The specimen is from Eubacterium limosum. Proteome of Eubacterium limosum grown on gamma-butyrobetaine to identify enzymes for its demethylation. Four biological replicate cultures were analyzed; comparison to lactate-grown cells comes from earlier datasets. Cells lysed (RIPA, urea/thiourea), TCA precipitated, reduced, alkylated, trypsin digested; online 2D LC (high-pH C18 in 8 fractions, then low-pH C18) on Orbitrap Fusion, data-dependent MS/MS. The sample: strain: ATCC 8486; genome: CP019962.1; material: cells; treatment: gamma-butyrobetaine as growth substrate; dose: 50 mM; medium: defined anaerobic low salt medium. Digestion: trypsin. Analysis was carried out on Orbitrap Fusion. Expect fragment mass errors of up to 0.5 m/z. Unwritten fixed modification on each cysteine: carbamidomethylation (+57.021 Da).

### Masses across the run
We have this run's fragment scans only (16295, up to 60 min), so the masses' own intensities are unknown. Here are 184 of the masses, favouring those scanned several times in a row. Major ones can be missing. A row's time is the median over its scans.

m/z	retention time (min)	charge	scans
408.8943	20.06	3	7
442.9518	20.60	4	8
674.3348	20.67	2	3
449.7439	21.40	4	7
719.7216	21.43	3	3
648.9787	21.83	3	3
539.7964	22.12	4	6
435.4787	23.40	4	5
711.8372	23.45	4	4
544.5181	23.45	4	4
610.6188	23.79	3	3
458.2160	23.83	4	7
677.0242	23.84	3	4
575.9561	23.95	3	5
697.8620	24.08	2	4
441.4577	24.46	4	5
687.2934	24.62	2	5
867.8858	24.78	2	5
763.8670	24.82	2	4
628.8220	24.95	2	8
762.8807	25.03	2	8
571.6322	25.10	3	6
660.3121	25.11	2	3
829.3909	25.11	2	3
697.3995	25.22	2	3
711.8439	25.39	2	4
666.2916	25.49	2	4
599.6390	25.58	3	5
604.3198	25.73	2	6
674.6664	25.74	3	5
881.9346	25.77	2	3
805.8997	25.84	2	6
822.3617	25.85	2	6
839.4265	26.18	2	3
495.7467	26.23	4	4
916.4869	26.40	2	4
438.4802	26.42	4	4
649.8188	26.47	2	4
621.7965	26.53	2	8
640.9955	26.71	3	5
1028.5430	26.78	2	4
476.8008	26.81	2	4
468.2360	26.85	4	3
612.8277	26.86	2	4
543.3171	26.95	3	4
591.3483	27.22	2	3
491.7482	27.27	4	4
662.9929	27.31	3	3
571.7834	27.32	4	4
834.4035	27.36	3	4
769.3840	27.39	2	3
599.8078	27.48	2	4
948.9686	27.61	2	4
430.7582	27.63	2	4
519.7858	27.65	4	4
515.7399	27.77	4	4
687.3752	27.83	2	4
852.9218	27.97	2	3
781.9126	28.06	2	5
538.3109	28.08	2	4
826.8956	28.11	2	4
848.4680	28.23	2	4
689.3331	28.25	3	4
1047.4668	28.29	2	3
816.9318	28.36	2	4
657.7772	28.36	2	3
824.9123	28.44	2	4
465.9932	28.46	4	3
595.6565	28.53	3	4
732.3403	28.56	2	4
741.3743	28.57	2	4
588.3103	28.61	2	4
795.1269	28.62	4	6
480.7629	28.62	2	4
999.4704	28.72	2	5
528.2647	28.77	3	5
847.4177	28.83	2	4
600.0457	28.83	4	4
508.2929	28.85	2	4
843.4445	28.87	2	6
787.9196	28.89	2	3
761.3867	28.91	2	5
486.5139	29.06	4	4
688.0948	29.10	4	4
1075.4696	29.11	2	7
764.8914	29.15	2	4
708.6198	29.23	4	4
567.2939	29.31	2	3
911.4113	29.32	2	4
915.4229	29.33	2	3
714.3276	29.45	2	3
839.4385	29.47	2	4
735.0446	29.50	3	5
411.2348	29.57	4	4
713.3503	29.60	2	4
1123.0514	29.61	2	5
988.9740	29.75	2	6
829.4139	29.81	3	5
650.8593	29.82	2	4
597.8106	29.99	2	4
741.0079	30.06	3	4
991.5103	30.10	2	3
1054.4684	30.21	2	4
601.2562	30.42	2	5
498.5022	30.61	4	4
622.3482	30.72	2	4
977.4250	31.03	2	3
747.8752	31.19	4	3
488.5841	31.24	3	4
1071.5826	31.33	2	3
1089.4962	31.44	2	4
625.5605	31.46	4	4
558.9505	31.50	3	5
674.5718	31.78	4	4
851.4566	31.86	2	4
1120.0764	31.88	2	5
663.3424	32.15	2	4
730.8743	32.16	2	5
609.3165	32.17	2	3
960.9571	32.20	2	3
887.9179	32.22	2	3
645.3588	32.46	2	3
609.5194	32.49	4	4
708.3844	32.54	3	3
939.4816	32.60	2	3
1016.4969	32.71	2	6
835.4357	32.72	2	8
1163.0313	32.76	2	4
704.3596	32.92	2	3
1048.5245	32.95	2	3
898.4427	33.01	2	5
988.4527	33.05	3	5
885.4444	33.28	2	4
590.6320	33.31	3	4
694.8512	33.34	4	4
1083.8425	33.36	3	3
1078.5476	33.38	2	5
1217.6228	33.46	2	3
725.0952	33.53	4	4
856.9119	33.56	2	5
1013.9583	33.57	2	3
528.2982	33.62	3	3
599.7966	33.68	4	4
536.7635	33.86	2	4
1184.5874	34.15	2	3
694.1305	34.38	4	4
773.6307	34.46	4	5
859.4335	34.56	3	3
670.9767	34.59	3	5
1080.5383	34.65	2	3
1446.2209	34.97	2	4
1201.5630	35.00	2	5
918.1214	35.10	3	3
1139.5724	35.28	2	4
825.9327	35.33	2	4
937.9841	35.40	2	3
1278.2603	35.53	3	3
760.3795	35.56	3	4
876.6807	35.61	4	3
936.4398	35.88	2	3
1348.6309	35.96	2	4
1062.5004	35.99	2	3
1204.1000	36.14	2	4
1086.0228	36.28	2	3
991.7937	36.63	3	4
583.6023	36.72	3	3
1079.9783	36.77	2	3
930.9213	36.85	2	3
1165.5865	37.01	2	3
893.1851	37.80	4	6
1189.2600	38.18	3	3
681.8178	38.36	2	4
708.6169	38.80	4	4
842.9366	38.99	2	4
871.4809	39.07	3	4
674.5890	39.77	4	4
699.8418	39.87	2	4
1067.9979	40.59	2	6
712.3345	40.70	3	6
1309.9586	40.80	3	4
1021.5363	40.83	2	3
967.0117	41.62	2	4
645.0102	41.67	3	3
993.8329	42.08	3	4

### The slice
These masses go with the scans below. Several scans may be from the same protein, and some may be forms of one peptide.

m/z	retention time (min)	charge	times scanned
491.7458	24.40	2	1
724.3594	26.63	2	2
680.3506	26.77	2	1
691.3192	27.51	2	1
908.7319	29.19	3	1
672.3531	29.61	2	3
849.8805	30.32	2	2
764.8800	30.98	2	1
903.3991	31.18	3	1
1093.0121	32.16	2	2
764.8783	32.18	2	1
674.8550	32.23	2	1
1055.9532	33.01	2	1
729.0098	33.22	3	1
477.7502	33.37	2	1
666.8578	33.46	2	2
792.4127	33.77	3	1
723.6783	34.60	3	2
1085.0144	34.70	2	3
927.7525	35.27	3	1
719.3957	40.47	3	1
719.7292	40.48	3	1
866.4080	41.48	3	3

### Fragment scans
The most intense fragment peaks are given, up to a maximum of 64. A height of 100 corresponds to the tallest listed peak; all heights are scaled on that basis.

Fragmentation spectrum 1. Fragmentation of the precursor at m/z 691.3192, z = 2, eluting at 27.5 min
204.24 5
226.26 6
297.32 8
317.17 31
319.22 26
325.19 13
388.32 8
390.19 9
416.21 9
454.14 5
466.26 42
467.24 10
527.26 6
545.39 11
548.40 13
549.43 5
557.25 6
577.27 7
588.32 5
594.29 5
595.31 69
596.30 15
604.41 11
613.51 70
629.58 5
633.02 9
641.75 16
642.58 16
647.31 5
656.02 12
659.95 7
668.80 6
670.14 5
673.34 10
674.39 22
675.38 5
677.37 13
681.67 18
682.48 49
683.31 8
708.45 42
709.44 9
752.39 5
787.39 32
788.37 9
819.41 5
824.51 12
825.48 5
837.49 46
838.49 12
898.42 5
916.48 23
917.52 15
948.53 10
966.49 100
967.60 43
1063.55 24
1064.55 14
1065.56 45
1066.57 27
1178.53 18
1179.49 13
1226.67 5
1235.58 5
Suggested sequence: VGCVEEIEFN[Deamidated]GK
Reliability: almost certain
Next best: none found
From: Anaerobic sulfite reductase subunit A (B2M23_17880, A0AAC9W4G6)
Marked peaks:
  966.49 y8
  613.51 y10(2+)
  595.31 y5
  682.48 p-18(2+)
  837.49 y7
  1065.56 y9
  967.60 y8 isotope
  708.45 y6
  466.26 y4
  787.39 b7
  317.17 b3
  1066.57 y9 isotope
  319.22 y3
  1063.55 b9
  916.48 b8
  674.39 b6
  1178.53 b10
  641.75 y11(2+)
  596.30 y5 isotope
  917.52 b8 isotope
  1064.55 b9 isotope
  1179.49 b10 isotope
  838.49 y7 isotope
  545.39 b5
  604.41 y10-18(2+)
  948.53 y8-18
  467.24 y4 isotope
  709.44 y6 isotope
  633.02 y11-18(2+)
  416.21 b4
  788.37 b7 isotope
  388.32 a4
  577.27 y5-18
  527.26 b5-18
  1235.58 b11
  675.38 b6 isotope
  204.24 y2
  898.42 b8-18
  819.41 y7-18

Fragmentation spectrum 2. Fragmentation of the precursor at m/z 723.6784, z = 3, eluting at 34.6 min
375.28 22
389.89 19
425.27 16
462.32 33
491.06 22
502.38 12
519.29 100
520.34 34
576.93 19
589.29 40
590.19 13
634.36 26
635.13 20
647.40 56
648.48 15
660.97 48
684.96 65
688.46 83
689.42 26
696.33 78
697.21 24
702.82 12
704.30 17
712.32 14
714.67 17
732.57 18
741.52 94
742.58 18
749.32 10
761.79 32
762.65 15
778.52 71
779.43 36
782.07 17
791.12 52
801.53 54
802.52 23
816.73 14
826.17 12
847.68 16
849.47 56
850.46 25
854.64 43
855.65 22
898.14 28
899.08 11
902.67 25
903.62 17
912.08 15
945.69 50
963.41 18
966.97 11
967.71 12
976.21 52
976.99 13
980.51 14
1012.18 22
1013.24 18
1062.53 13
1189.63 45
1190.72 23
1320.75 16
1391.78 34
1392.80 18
Suggested sequence: AFGAEIVLTDGDMAMQGSIDK
Reliability: almost certain
Next best: none found
From: Cysteine synthase (B2M23_03850, A0AAC9QSC8)
Marked peaks:
  519.29 y5
  741.52 y14(2+)
  688.46 b7
  696.33 b14(2+)
  778.52 y7
  684.96 y13(2+)
  647.40 y6
  849.47 y8
  801.53 b8
  791.12 y15(2+)
  976.21 y19(2+)
  945.69 b19-18(2+)
  660.97 b13(2+)
  1189.63 b12
  854.64 b17(2+)
  589.29 b6
  779.43 y7 isotope
  1391.78 b14
  520.34 y5 isotope
  462.32 y4
  761.79 b15(2+)
  898.14 b18(2+)
  689.42 b7 isotope
  634.36 y12(2+)
  850.46 y8 isotope
  902.67 b9
  1190.72 b12 isotope
  802.52 b8 isotope
  491.06 y9(2+)
  1012.18 b20(2+)
  375.28 y3
  389.89 y7(2+)
  576.93 y11(2+)
  732.57 y14-18(2+)
  1392.80 b14 isotope
  782.07 y15-18(2+)
  903.62 b9 isotope
  425.27 y8(2+)
  1320.75 b13
  847.68 y16(2+)
  648.48 y6 isotope
  912.08 y17(2+)
  980.51 y9
  590.19 b6 isotope
  826.17 b16(2+)
  966.97 y19-18(2+)

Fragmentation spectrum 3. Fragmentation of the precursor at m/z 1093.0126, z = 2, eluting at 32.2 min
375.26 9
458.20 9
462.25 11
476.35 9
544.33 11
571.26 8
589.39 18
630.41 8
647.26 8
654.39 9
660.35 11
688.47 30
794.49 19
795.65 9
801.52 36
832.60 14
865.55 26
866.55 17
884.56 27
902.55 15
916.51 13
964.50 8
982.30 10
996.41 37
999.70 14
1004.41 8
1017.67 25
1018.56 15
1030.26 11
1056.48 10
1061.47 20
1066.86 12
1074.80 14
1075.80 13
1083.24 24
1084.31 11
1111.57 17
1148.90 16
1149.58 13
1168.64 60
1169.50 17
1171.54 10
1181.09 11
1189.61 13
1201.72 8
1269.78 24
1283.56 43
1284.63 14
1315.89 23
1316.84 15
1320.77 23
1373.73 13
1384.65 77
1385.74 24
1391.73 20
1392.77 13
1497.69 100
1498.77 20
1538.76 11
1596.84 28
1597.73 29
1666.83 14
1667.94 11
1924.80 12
Relative to scan 2, the neutral mass is about 16.00 Da heavier. The peaks in common include that scan's b7, b8, b9, b12, b13, b14, y3 and y4. Shifted by that mass: scan 2's y7 to 794.49, y8 to 865.55, y9 to 996.41.
Suggested sequence: AFGAEIVLTDGDMAM[Oxidation]QGSIDK
Reliability: almost certain
Next best: none found
From: Cysteine synthase (B2M23_03850, A0AAC9QSC8)
Marked peaks:
  1497.69 y14
  1384.65 y13
  1168.64 y11
  1283.56 y12
  996.41 y9
  801.52 b8
  688.47 b7
  1597.73 y15 isotope
  1596.84 y15
  884.56 b9-18
  865.55 y8
  1017.67 b10
  1385.74 y13 isotope
  1320.77 b13
  1391.73 b14
  1498.77 y14 isotope
  794.49 y7
  589.39 b6
  1111.57 y10
  866.55 y8 isotope
  1169.50 y11 isotope
  1018.56 b10 isotope
  902.55 b9
  999.70 b10-18
  1666.83 b16
  1284.63 y12 isotope
  1392.77 b14 isotope
  1189.61 b12
  1373.73 b14-18
  1667.94 b16 isotope
  1538.76 b15
  462.25 y4
  458.20 b5-18
  476.35 b5
  375.26 y3
  795.65 y7 isotope
  630.41 y6-17
  571.26 b6-18

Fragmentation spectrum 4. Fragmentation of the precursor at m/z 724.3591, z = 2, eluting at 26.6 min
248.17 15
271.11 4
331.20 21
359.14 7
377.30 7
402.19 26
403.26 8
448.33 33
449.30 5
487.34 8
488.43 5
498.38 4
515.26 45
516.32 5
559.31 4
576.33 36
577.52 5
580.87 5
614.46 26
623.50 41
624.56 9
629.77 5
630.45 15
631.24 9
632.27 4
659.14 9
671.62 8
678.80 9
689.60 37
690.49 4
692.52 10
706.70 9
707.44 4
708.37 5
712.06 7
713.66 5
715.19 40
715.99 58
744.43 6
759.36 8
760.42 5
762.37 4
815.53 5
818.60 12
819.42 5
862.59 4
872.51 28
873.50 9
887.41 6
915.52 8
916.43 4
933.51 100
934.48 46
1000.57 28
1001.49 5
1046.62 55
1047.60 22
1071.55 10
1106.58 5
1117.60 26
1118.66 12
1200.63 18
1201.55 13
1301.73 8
Suggested sequence: MAQAIDEIQAETK
Reliability: almost certain
Next best: none found
From: Anaerobic sulfite reductase subunit A (B2M23_17880, A0AAC9W4G6)
Marked peaks:
  933.51 y8
  1046.62 y9
  934.48 y8 isotope
  515.26 b5
  623.50 y11(2+)
  715.19 p-18(2+)
  689.60 y6
  576.33 y5
  448.33 y4
  872.51 b8
  1000.57 b9
  1117.60 y10
  402.19 b4
  614.46 y11-18(2+)
  1047.60 y9 isotope
  331.20 b3
  1200.63 b11
  248.17 y2
  630.45 b6
  1201.55 b11 isotope
  818.60 y7
  1118.66 y10 isotope
  1071.55 b10
  873.50 b8 isotope
  659.14 y12(2+)
  915.52 y8-18
  759.36 b7
  1301.73 b12
  487.34 a5
  403.26 b4 isotope
  377.30 y3
  449.30 y4 isotope
  819.42 y7 isotope
  1001.49 b9 isotope
  760.42 b7 isotope
  516.32 b5 isotope
  577.52 y5 isotope
  690.49 y6 isotope
  498.38 b5-17

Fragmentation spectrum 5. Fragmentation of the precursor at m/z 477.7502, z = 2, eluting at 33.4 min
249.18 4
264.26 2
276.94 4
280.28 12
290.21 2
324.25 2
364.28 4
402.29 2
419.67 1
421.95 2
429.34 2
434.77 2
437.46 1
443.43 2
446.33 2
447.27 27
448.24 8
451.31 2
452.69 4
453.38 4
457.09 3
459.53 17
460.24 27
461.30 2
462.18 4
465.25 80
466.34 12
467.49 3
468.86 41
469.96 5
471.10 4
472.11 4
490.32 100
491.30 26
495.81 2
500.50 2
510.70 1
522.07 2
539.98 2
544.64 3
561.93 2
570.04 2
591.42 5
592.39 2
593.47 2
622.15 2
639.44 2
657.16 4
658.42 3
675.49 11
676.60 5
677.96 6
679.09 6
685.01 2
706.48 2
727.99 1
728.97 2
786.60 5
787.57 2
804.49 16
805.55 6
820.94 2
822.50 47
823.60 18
Suggested sequence: YLSTPLFN
Reliability: almost certain
Next best: none found
From: Cysteine synthase (B2M23_03850, A0AAC9QSC8)
Marked peaks:
  490.32 y4
  465.25 b4
  822.50 b7
  468.86 p-18(2+)
  447.27 b4-18
  491.30 y4 isotope
  823.60 b7 isotope
  804.49 b7-18
  466.34 b4 isotope
  280.28 y2
  675.49 b6
  448.24 b4-18 isotope
  805.55 b7-18 isotope
  591.42 y5
  676.60 b6 isotope
  364.28 b3
  249.18 a2
  592.39 y5 isotope

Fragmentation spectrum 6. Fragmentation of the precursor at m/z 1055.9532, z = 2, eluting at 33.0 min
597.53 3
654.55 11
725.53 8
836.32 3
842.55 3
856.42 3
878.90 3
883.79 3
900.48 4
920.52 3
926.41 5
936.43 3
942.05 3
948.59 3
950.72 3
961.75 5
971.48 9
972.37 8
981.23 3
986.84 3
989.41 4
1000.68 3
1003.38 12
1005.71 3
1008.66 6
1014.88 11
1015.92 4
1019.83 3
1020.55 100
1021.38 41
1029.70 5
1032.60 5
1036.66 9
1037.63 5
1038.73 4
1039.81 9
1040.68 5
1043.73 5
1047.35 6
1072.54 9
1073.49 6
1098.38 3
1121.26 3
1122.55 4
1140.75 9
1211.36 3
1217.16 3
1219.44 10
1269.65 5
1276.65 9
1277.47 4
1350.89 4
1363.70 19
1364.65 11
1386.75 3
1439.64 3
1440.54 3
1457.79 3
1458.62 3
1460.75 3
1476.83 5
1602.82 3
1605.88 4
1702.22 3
Suggested sequence: TSASCQISGFTDMAGGMSFR
Reliability: almost certain
Next best: none found
From: Anaerobic sulfite reductase subunit A (B2M23_17880, A0AAC9W4G6)
Marked peaks:
  1363.70 y13
  654.55 y6
  1364.65 y13 isotope
  1219.44 y11
  1276.65 y12
  1039.81 b10
  1072.54 y10
  1140.75 b11
  971.48 y9
  725.53 y7
  1073.49 y10 isotope
  1476.83 y14
  1040.68 b10 isotope
  1122.55 b11-18
  1277.47 y12 isotope
  1457.79 b14
  856.42 y8
  1386.75 b13
  1439.64 b14-18
  1005.71 y19(2+)
  597.53 y5
  1458.62 b14 isotope

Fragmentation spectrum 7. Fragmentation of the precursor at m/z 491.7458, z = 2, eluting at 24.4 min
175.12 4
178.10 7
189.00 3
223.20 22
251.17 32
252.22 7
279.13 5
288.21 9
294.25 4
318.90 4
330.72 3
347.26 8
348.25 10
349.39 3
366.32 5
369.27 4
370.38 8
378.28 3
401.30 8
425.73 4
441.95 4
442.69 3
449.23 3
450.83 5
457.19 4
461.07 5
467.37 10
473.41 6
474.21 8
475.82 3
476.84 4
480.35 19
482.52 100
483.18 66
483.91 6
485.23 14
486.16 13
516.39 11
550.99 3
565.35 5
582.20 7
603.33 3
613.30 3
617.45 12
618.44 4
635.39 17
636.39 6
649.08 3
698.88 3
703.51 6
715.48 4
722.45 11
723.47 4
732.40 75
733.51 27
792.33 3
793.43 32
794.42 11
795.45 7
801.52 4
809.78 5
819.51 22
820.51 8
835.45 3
Suggested sequence: YSDTDIIR
Reliability: almost certain
Next best: none found
From: Anaerobic sulfite reductase subunit A (B2M23_17880, A0AAC9W4G6)
Marked peaks:
  482.52 p-18(2+)
  732.40 y6
  251.17 b2
  733.51 y6 isotope
  819.51 y7
  223.20 a2
  617.45 y5
  516.39 y4
  348.25 b3-18
  467.37 b4
  288.21 y2
  401.30 y3
  820.51 y7 isotope
  582.20 b5
  366.32 b3
  618.44 y5 isotope
  175.12 y1
  801.52 y7-18
  715.48 y6-17
  449.23 b4-18

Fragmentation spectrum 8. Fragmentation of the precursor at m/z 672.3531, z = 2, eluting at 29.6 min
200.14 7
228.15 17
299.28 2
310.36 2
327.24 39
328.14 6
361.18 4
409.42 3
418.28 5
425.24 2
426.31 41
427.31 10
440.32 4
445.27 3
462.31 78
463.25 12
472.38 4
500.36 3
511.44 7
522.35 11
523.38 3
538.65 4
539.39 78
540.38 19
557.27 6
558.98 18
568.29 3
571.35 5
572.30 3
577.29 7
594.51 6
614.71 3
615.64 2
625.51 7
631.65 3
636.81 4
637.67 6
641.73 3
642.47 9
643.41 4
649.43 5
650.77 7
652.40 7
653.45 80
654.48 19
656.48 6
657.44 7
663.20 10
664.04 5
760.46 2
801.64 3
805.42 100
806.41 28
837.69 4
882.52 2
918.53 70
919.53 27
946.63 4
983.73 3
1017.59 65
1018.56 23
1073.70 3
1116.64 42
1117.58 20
Suggested sequence: NIVVLMPDTGER
Reliability: almost certain
Next best: none found
From: Cysteine synthase (B2M23_03850, A0AAC9QSC8)
Marked peaks:
  805.42 y7
  653.45 b6-17
  539.39 b5
  462.31 y4
  918.53 y8
  1017.59 y9
  1116.64 y10
  426.31 b4
  327.24 b3
  806.41 y7 isotope
  919.53 y8 isotope
  1018.56 y9 isotope
  1117.58 y10 isotope
  540.38 b5 isotope
  654.48 b6-17 isotope
  558.98 y10(2+)
  228.15 b2
  463.25 y4 isotope
  522.35 b5-17
  663.20 p-18(2+)
  427.31 b4 isotope
  642.47 a6
  577.29 y5
  511.44 a5
  200.14 a2
  652.40 b6-18
  361.18 y3
  523.38 b5-17 isotope
  409.42 b4-17
  445.27 y4-17
  299.28 a3
  882.52 b8
  310.36 b3-17

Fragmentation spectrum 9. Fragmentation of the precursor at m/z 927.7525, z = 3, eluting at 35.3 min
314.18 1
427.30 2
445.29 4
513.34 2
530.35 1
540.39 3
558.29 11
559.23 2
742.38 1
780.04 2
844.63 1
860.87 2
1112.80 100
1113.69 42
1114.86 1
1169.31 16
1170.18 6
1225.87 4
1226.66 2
Suggested sequence: DSELLPYFEGCASCDFKPEFIEK
Reliability: about even
Next best: none found
From: Anaerobic sulfite reductase subunit A (B2M23_17880, A0AAC9W4G6), if the peptide is right
Marked peaks:
  1112.80 y18(2+)
  1169.31 y19(2+)
  558.29 b5
  445.29 b4
  1225.87 y20(2+)
  540.39 b5-18
  559.23 b5 isotope

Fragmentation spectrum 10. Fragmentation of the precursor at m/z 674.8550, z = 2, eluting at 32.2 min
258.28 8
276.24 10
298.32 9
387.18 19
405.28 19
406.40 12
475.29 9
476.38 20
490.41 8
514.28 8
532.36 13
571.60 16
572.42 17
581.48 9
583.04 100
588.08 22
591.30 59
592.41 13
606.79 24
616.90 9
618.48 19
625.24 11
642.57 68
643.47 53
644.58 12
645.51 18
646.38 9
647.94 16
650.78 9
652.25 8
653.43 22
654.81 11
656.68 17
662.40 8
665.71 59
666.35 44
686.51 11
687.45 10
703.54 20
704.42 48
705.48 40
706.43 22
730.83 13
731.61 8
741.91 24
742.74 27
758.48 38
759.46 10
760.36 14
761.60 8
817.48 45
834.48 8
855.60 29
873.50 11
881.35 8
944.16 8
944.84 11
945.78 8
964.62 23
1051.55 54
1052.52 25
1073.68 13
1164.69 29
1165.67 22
Suggested sequence: IALSM[Oxidation]ILDAEEK
Reliability: almost certain
Next best: none found
From: Cysteine synthase (B2M23_03850, A0AAC9QSC8)
Marked peaks:
  583.04 y10(2+)
  591.30 y5
  665.71 p-18(2+)
  1051.55 y9
  704.42 y6
  817.48 y7
  758.48 b7
  1164.69 y10
  855.60 b8-18
  1052.52 y9 isotope
  964.62 y8
  1165.67 y10 isotope
  476.38 y4
  618.48 y11(2+)
  405.28 y3
  645.51 b6
  1073.68 b10
  592.41 y5 isotope
  532.36 b5
  873.50 b8
  276.24 y2
  759.46 b7 isotope
  646.38 b6 isotope
  298.32 b3
  514.28 b5-18
  258.28 y2-18

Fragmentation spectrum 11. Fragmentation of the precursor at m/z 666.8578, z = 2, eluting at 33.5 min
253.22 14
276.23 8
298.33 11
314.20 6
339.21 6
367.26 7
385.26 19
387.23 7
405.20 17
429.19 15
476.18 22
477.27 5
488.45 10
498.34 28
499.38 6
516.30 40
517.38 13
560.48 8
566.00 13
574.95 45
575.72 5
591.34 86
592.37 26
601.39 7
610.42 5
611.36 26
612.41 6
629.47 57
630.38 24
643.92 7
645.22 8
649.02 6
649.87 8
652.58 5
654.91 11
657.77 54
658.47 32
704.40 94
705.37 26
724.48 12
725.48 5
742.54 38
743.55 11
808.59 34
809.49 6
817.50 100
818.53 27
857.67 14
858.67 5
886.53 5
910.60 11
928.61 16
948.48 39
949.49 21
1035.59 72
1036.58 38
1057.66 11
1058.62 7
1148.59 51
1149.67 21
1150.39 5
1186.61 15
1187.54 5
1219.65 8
Compared with scan 10, this peptide measures about 15.99 Da lighter. Recurring here: scan 10's b3, y2, y3, y4, y5, y6 and y7. Shifted by that mass: that scan's b5 to 516.30, b6 to 629.47, b7 to 742.54, b10 to 1057.66, y8 to 948.48.
Suggested sequence: IALSMILDAEEK
Reliability: almost certain
Next best: none found
From: Cysteine synthase (B2M23_03850, A0AAC9QSC8)
Marked peaks:
  817.50 y7
  704.40 y6
  591.34 y5
  1035.59 y9
  629.47 b6
  657.77 p-18(2+)
  1148.59 y10
  574.95 y10(2+)
  516.30 b5
  948.48 y8
  1036.58 y9 isotope
  742.54 b7
  498.34 b5-18
  818.53 y7 isotope
  611.36 b6-18
  592.37 y5 isotope
  705.37 y6 isotope
  630.38 b6 isotope
  476.18 y4
  949.49 y8 isotope
  1149.67 y10 isotope
  385.26 b4
  405.20 y3
  928.61 b9
  1186.61 b11
  566.00 y10-18(2+)
  517.38 b5 isotope
  724.48 b7-18
  298.33 b3
  1057.66 b10
  910.60 b9-18
  743.55 b7 isotope
  276.23 y2
  1219.65 y11
  367.26 b4-18
  1058.62 b10 isotope
  387.23 y3-18
  499.38 b5-18 isotope
  477.27 y4 isotope
  610.42 y11(2+)
  1187.54 b11 isotope

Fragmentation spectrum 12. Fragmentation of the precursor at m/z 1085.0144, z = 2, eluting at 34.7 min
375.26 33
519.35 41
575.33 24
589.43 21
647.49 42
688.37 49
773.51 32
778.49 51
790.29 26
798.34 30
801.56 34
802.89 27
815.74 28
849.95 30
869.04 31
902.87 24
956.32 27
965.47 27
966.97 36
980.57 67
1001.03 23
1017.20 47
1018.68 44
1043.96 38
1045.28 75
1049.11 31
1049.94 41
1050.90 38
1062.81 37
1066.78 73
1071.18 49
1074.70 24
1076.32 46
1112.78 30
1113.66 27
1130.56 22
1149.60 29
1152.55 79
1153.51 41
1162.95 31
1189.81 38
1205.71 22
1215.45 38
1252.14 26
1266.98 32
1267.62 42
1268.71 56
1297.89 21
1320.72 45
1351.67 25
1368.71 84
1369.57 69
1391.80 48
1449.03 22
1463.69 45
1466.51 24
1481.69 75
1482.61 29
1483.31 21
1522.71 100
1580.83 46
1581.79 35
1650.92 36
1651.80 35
The same neutral mass as scan 2, at another charge and at about the same time. Recurring here: that scan's b12, b13, b14, y3, y5, y6, y7 and y9.
Suggested sequence: AFGAEIVLTDGDMAMQGSIDK
Reliability: almost certain
Next best: none found
From: Cysteine synthase (B2M23_03850, A0AAC9QSC8)
Marked peaks:
  1522.71 b15
  1368.71 y13
  1152.55 y11
  1481.69 y14
  1369.57 y13 isotope
  980.57 y9
  778.49 y7
  688.37 b7
  1391.80 b14
  1076.32 p-18(2+)
  1580.83 y15
  1320.72 b13
  647.49 y6
  1267.62 y12
  519.35 y5
  1153.51 y11 isotope
  1189.81 b12
  1650.92 b16
  1581.79 y15 isotope
  1651.80 b16 isotope
  801.56 b8
  375.26 y3
  773.51 a8
  1482.61 y14 isotope
  1351.67 y13-17
  1074.70 b11
  589.43 b6

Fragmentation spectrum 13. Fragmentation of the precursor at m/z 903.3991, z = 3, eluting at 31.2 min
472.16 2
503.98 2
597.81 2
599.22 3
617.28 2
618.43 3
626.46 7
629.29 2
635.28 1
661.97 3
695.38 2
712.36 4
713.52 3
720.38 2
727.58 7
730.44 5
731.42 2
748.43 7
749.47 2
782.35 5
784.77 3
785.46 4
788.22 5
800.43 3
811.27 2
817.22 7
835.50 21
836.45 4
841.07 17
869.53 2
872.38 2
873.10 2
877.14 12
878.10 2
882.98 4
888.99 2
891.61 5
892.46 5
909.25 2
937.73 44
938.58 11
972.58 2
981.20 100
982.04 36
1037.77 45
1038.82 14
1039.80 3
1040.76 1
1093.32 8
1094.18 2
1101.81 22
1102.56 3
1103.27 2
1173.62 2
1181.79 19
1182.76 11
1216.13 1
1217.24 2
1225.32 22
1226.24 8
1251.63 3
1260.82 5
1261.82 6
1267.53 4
Suggested sequence: TSASCQISGFTDMAGGMSFRPTAGDR
Reliability: almost certain
Next best: none found
From: Anaerobic sulfite reductase subunit A (B2M23_17880, A0AAC9W4G6)
Marked peaks:
  981.20 y19(2+)
  1037.77 y20(2+)
  937.73 y18(2+)
  1101.81 y21(2+)
  1225.32 y23(2+)
  835.50 b8 or y16(2+)
  1181.79 y22(2+) or b23(2+)
  841.07 y24(3+)
  727.58 y14(2+)
  626.46 y12(2+)
  748.43 b7
  730.44 b7-18
  892.46 b9
  1260.82 y24(2+)
  1267.53 b25(2+)
  661.97 y13(2+)
  1251.63 y12
  617.28 b6-18
  749.47 b7 isotope

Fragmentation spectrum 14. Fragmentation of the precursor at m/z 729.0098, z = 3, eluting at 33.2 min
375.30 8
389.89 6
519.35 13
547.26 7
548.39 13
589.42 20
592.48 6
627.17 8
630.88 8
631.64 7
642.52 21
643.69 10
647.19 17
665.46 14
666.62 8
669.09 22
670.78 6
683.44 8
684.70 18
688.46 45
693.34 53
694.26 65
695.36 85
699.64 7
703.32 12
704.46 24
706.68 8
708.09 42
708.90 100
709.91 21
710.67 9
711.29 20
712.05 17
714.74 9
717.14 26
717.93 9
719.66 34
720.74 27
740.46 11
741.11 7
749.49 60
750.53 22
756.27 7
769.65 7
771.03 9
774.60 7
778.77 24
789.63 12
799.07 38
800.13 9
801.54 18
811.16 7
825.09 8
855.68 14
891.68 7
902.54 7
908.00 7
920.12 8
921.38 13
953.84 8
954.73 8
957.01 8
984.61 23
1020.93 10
The same neutral mass as scan 3, in a different charge state. A modification may sit on another residue here, which would move the fragments between the two sites. The peaks in common include that scan's b6, b7, b8, b9 and y3.
Suggested sequence: AFGAEIVLTDGDM[Oxidation]AMQGSIDK
Reliability: almost certain
Next best: none found
From: Cysteine synthase (B2M23_03850, A0AAC9QSC8)
Marked peaks:
  695.36 b14-18(2+)
  749.49 y14(2+)
  688.46 b7
  799.07 y15(2+)
  704.46 b14(2+)
  669.09 b13(2+)
  642.52 y12(2+)
  589.42 b6
  801.54 b8
  855.68 y16(2+)
  519.35 y5
  825.09 b16-18(2+)
  375.30 y3
  920.12 y17(2+)
  902.54 b9
  389.89 y7(2+)

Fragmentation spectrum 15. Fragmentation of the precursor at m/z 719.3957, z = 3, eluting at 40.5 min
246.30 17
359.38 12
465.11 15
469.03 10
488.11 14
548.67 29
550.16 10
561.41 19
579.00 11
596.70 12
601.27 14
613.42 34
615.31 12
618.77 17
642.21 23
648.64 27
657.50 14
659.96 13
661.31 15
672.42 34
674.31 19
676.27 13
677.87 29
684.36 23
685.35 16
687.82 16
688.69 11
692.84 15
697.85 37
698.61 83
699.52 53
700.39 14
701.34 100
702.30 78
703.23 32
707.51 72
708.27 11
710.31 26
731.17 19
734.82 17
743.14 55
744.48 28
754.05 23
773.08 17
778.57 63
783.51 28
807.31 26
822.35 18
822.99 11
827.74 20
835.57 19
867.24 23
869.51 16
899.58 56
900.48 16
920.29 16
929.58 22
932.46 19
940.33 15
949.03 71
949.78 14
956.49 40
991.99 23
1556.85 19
Suggested sequence: TEGLLVGISSGAAAWAAIELAR
Reliability: highly likely
Next best: none found
From: Cysteine synthase (B2M23_03850, A0AAC9QSC8)
Marked peaks:
  698.61 b15-18(2+)
  707.51 b15(2+)
  778.57 b17(2+)
  899.58 b19(2+)
  743.14 b16(2+)
  956.49 b20(2+)
  672.42 y6
  613.42 b6
  783.51 b8
  991.99 b21(2+)
  929.58 y8
  822.35 y17(2+)
  246.30 y2
  687.82 y14(2+)
  601.27 y5
  488.11 y4
  359.38 y3
  579.00 b13(2+)

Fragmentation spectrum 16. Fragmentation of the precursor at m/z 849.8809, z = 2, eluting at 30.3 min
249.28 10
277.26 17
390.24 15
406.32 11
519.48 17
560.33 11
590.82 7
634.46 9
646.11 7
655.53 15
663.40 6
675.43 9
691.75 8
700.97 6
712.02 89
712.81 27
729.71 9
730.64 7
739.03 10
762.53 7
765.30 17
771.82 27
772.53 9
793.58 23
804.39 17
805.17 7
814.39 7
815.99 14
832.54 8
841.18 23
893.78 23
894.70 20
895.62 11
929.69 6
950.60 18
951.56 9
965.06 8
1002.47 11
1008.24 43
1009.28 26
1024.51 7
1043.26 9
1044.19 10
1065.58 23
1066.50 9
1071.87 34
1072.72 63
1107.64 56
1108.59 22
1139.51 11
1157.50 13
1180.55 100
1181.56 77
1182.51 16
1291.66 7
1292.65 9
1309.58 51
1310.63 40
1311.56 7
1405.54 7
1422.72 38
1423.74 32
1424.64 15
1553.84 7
Suggested sequence: IYLEN[Deamidated]GGFEDSYYK
Reliability: almost certain
Next best: none found
From: Anaerobic sulfite reductase subunit A (B2M23_17880, A0AAC9W4G6)
Marked peaks:
  1180.55 y10
  712.02 y12(2+)
  1181.56 y10 isotope
  1309.58 y11
  1310.63 y11 isotope
  1422.72 y12
  1423.74 y12 isotope
  841.18 p-18(2+)
  793.58 y13(2+)
  1065.58 y9
  277.26 b2
  519.48 b4
  804.39 y6
  655.53 y11(2+)
  390.24 b3
  1139.51 b10
  560.33 y4
  249.28 a2
  1066.50 y9 isotope
  1292.65 y11-17
  634.46 b5
  675.43 y5
  1024.51 b9
  1405.54 y12-17
  1291.66 y11-18
  590.82 y10(2+)
  663.40 a6

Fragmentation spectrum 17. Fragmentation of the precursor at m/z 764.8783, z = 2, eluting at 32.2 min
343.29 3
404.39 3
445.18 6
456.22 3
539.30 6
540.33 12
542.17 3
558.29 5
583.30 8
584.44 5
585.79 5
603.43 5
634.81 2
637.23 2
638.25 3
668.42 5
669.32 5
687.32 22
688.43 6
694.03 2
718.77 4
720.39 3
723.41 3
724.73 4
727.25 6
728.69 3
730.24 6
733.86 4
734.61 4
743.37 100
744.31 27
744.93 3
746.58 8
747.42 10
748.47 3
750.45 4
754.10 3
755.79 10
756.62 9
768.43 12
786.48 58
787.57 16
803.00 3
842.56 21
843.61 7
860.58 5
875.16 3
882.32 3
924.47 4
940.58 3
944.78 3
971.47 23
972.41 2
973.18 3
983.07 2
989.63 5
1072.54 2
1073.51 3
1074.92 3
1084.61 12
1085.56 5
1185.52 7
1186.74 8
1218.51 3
Suggested sequence: N[Deamidated]DLTLEVPEINDR
Reliability: highly likely
Next best: none found
From: Anaerobic sulfite reductase subunit A (B2M23_17880, A0AAC9W4G6)
Marked peaks:
  743.37 y6
  786.48 b7
  744.31 y6 isotope
  971.47 y8
  687.32 b6
  842.56 y7
  787.57 b7 isotope
  768.43 b7-18
  540.33 b5-18
  1084.61 y9
  755.79 p-18(2+)
  843.61 y7 isotope
  1185.52 y10
  445.18 b4
  688.43 b6 isotope
  1085.56 y9 isotope
  558.29 b5
  972.41 y8 isotope

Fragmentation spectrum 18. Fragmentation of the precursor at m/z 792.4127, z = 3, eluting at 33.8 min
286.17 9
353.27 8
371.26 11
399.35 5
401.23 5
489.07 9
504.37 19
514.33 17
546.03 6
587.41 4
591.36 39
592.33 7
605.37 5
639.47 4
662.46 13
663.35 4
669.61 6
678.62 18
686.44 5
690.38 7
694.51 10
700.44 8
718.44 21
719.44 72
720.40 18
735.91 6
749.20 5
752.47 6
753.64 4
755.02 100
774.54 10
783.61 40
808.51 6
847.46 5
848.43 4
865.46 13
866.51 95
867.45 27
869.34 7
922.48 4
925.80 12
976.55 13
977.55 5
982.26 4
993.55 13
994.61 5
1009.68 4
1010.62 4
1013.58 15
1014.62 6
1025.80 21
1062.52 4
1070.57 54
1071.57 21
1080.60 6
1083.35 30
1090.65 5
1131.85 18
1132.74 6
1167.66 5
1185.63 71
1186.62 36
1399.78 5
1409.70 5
Suggested sequence: IPN[Deamidated]SIILEQFENPANPIAHEK
Reliability: more likely than not
Next best: none found
From: Cysteine synthase (B2M23_03850, A0AAC9QSC8), if the peptide is right
Marked peaks:
  755.02 y20(3+)
  1083.35 y19(2+)
  1025.80 y18(2+)
  1131.85 y20(2+)
  976.55 y9
  925.80 y16(2+)
  694.51 y6
  489.07 y9(2+)
  700.44 b12(2+)
  546.03 y10(2+)
  752.47 b7
  808.51 y7
  1399.78 b12
  977.55 y9 isotope
  1090.65 y10
  1009.68 b9
  639.47 b6

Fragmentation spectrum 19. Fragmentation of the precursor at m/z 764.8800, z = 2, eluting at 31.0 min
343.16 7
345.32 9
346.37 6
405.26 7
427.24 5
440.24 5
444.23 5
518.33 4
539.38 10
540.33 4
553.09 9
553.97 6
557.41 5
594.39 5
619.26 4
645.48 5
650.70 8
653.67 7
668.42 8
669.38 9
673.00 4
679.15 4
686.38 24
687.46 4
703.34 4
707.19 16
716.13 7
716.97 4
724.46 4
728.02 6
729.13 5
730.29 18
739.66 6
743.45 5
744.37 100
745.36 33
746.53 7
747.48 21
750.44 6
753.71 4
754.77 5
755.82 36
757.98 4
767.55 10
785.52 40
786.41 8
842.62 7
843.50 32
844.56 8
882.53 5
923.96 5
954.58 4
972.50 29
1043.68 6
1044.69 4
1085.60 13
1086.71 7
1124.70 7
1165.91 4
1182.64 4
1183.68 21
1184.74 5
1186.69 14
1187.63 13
Suggested sequence: NDLTLEVPEIN[Deamidated]DR
Reliability: highly likely
Next best: none found
From: Anaerobic sulfite reductase subunit A (B2M23_17880, A0AAC9W4G6)
Marked peaks:
  744.37 y6
  785.52 b7
  755.82 p-18(2+)
  745.36 y6 isotope
  843.50 y7
  972.50 y8
  686.38 b6
  1186.69 y10
  1085.60 y9
  1187.63 y10 isotope
  767.55 b7-18
  539.38 b5-18
  669.38 b6-17
  650.70 y11(2+)
  668.42 b6-18
  786.41 b7 isotope
  844.56 y7 isotope
  1124.70 b10
  405.26 y3
  1086.71 y9 isotope
  343.16 b3
  444.23 b4
  557.41 b5
  427.24 b4-17
  882.53 b8
  687.46 b6 isotope
  954.58 y8-18
  518.33 y4

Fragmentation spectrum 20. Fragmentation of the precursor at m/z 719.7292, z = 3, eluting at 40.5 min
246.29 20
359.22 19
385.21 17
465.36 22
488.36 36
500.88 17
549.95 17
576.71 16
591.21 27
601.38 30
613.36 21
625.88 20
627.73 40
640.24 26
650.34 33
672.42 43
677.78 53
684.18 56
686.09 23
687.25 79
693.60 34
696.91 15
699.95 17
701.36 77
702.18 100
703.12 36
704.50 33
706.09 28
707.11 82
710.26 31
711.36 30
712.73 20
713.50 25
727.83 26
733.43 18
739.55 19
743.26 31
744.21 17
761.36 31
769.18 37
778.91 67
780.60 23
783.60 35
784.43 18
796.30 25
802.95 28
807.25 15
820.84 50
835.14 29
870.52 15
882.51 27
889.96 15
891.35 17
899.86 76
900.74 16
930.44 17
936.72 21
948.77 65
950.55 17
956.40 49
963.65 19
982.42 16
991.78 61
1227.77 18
Suggested sequence: TEGLLVGISSGAAAWAAIELAR at M+1
Reliability: almost certain
Next best: none found
From: Cysteine synthase (B2M23_03850, A0AAC9QSC8)
Marked peaks:
  687.25 y14(2+)
  899.86 b19(2+)
  991.78 b21(2+)
  956.40 b20(2+)
  672.42 y6
  488.36 y4
  783.60 b8
  743.26 b16(2+) or y7
  601.38 y5
  835.14 b18(2+)
  713.50 p-18(3+)
  465.36 y8(2+)
  613.36 b6
  246.29 y2
  359.22 y3
  963.65 y20(2+)
  784.43 b8 isotope
  1227.77 b14
  500.88 y9(2+)
  870.52 b9

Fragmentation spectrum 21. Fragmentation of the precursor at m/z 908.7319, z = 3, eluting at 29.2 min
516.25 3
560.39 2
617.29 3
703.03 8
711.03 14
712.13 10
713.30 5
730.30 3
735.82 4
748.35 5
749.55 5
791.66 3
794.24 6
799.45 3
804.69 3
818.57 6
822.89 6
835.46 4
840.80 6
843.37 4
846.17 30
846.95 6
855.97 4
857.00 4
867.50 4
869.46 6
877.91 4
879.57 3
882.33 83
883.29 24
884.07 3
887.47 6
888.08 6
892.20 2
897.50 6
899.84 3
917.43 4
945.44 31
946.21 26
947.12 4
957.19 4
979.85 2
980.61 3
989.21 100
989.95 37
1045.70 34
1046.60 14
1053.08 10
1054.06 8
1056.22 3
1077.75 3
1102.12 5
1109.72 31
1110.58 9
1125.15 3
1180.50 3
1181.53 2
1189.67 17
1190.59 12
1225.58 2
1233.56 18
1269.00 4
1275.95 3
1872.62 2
Relative to scan 13, the neutral mass is about 16.00 Da heavier. The peaks in common include that scan's b7 and b9. Moved by the same mass, divided by the ion's charge: that scan's y18(2+) to 945.44, y19(2+) to 989.21, y20(2+) to 1045.70, y21(2+) to 1109.72, y24(3+) to 846.17.
Suggested sequence: TSASCQISGFTDM[Oxidation]AGGMSFRPTAGDR
Reliability: more likely than not
Next best: TSASCQISGFTDMAGGM[Oxidation]SFRPTAGDR, less likely
These differ only in where the modification sits.
From: Anaerobic sulfite reductase subunit A (B2M23_17880, A0AAC9W4G6)
Marked peaks (first sequence):
  989.21 y19(2+)
  1045.70 y20(2+)
  1109.72 y21(2+)
  945.44 y18(2+)
  846.17 y24(3+)
  1189.67 b23(2+) or y22(2+)
  794.24 b16(2+)
  748.35 b7
  835.46 b8
  843.37 y16(2+)
  730.30 b7-18
  892.20 b9

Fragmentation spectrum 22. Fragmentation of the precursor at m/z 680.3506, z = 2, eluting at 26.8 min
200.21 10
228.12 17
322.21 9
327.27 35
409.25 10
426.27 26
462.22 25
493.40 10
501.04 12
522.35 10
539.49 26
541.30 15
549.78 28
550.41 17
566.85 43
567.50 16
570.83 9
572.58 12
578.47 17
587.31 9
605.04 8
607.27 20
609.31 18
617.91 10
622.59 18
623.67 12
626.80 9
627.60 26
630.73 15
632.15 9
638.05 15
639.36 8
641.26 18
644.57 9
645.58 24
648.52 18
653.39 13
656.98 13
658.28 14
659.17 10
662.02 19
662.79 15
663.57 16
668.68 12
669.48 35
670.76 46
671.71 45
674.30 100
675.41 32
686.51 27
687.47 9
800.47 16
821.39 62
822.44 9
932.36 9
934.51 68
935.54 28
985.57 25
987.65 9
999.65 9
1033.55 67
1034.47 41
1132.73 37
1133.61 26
Against scan 8, this peptide measures about 15.99 Da heavier. Recurring here: that scan's b2, b3, b4, b5 and y4. Moved by the same mass, divided by the ion's charge: that scan's y7 to 821.39, y8 to 934.51, y9 to 1033.55, y10 to 1132.73, y10(2+) to 566.85.
Suggested sequence: NIVVLM[Oxidation]PDTGER
Reliability: almost certain
Next best: none found
From: Cysteine synthase (B2M23_03850, A0AAC9QSC8)
Marked peaks:
  674.30 y6
  934.51 y8
  1033.55 y9
  821.39 y7
  566.85 y10(2+)
  1034.47 y9 isotope
  1132.73 y10
  327.27 b3
  675.41 y6 isotope
  935.54 y8 isotope
  686.51 b6
  1133.61 y10 isotope
  539.49 b5
  426.27 b4
  462.22 y4
  228.12 b2
  522.35 b5-17
  409.25 b4-17
  200.21 a2
  822.44 y7 isotope
  687.47 b6 isotope
  999.65 b9

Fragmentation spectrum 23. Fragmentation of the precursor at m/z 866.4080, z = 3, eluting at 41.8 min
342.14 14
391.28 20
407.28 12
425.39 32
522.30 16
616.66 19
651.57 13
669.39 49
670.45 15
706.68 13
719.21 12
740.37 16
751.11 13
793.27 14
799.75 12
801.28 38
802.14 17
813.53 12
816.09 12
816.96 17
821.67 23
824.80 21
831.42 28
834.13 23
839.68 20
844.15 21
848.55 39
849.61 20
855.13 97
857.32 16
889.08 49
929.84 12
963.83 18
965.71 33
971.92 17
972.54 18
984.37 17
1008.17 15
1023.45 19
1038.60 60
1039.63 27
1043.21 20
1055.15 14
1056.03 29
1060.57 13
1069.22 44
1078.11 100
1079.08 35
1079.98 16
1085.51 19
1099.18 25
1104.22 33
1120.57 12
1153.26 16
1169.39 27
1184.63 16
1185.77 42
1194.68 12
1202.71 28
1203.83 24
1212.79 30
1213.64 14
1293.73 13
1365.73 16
Suggested sequence: EVLTPVSESLFYFTEDAFMESR
Reliability: almost certain
Next best: none found
From: Anaerobic sulfite reductase subunit A (B2M23_17880, A0AAC9W4G6)
Marked peaks:
  1078.11 y18(2+)
  1038.60 b18(2+)
  669.39 y5
  1069.22 y18-18(2+)
  1104.22 b19(2+)
  425.39 b4-18
  1202.71 b11
  1203.83 b11 isotope
  391.28 y3
  1085.51 y9
  984.37 y8
  1365.73 b12
  522.30 y4
  740.37 y6
  670.45 y5 isotope
  342.14 b3
  929.84 b16(2+)

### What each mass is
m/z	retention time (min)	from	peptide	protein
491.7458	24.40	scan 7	YSDTDIIR	Anaerobic sulfite reductase subunit A (A0AAC9W4G6)
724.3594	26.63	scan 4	MAQAIDEIQAETK	Anaerobic sulfite reductase subunit A (A0AAC9W4G6)
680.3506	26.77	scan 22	NIVVLM[Oxidation]PDTGER	Cysteine synthase (A0AAC9QSC8)
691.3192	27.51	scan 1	VGCVEEIEFN[Deamidated]GK	Anaerobic sulfite reductase subunit A (A0AAC9W4G6)
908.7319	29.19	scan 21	TSASCQISGFTDM[Oxidation]AGGMSFRPTAGDR (site uncertain)	Anaerobic sulfite reductase subunit A (A0AAC9W4G6)
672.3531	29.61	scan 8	NIVVLMPDTGER	Cysteine synthase (A0AAC9QSC8)
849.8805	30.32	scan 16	IYLEN[Deamidated]GGFEDSYYK	Anaerobic sulfite reductase subunit A (A0AAC9W4G6)
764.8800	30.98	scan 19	NDLTLEVPEIN[Deamidated]DR	Anaerobic sulfite reductase subunit A (A0AAC9W4G6)
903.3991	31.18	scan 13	TSASCQISGFTDMAGGMSFRPTAGDR	Anaerobic sulfite reductase subunit A (A0AAC9W4G6)
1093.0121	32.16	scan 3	AFGAEIVLTDGDMAM[Oxidation]QGSIDK	Cysteine synthase (A0AAC9QSC8)
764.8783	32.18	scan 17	N[Deamidated]DLTLEVPEINDR	Anaerobic sulfite reductase subunit A (A0AAC9W4G6)
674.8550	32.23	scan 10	IALSM[Oxidation]ILDAEEK	Cysteine synthase (A0AAC9QSC8)
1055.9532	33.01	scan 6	TSASCQISGFTDMAGGMSFR	Anaerobic sulfite reductase subunit A (A0AAC9W4G6)
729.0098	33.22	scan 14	AFGAEIVLTDGDM[Oxidation]AMQGSIDK	Cysteine synthase (A0AAC9QSC8)
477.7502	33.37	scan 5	YLSTPLFN	Cysteine synthase (A0AAC9QSC8)
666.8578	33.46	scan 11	IALSMILDAEEK	Cysteine synthase (A0AAC9QSC8)
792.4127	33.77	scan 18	IPN[Deamidated]SIILEQFENPANPIAHEK (uncertain)	Cysteine synthase (A0AAC9QSC8), if the peptide is right
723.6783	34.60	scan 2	AFGAEIVLTDGDMAMQGSIDK	Cysteine synthase (A0AAC9QSC8)
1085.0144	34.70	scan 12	AFGAEIVLTDGDMAMQGSIDK	Cysteine synthase (A0AAC9QSC8)
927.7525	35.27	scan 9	DSELLPYFEGCASCDFKPEFIEK (uncertain)	Anaerobic sulfite reductase subunit A (A0AAC9W4G6), if the peptide is right
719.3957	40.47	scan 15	TEGLLVGISSGAAAWAAIELAR	Cysteine synthase (A0AAC9QSC8)
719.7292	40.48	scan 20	TEGLLVGISSGAAAWAAIELAR at M+1	Cysteine synthase (A0AAC9QSC8)
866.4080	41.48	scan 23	EVLTPVSESLFYFTEDAFMESR	Anaerobic sulfite reductase subunit A (A0AAC9W4G6)

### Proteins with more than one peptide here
- Scans 1, 4, 6, 7, 13, 16, 17, 19, 21 and 23: 8 peptides of Anaerobic sulfite reductase subunit A (B2M23_17880, A0AAC9W4G6). These scans cover residues 35-42, 46-57, 64-85, 109-122, 195-207, 261-286 and 331-343 of its 348 residues. Scan 9 may belong here too.
- Scans 2, 3, 5, 8, 10, 11, 12, 14, 15, 20 and 22: 5 peptides of Cysteine synthase (B2M23_03850, A0AAC9QSC8). These scans cover residues 49-60, 110-130, 260-281 and 289-308 of its 308 residues. Scan 18 may belong here too.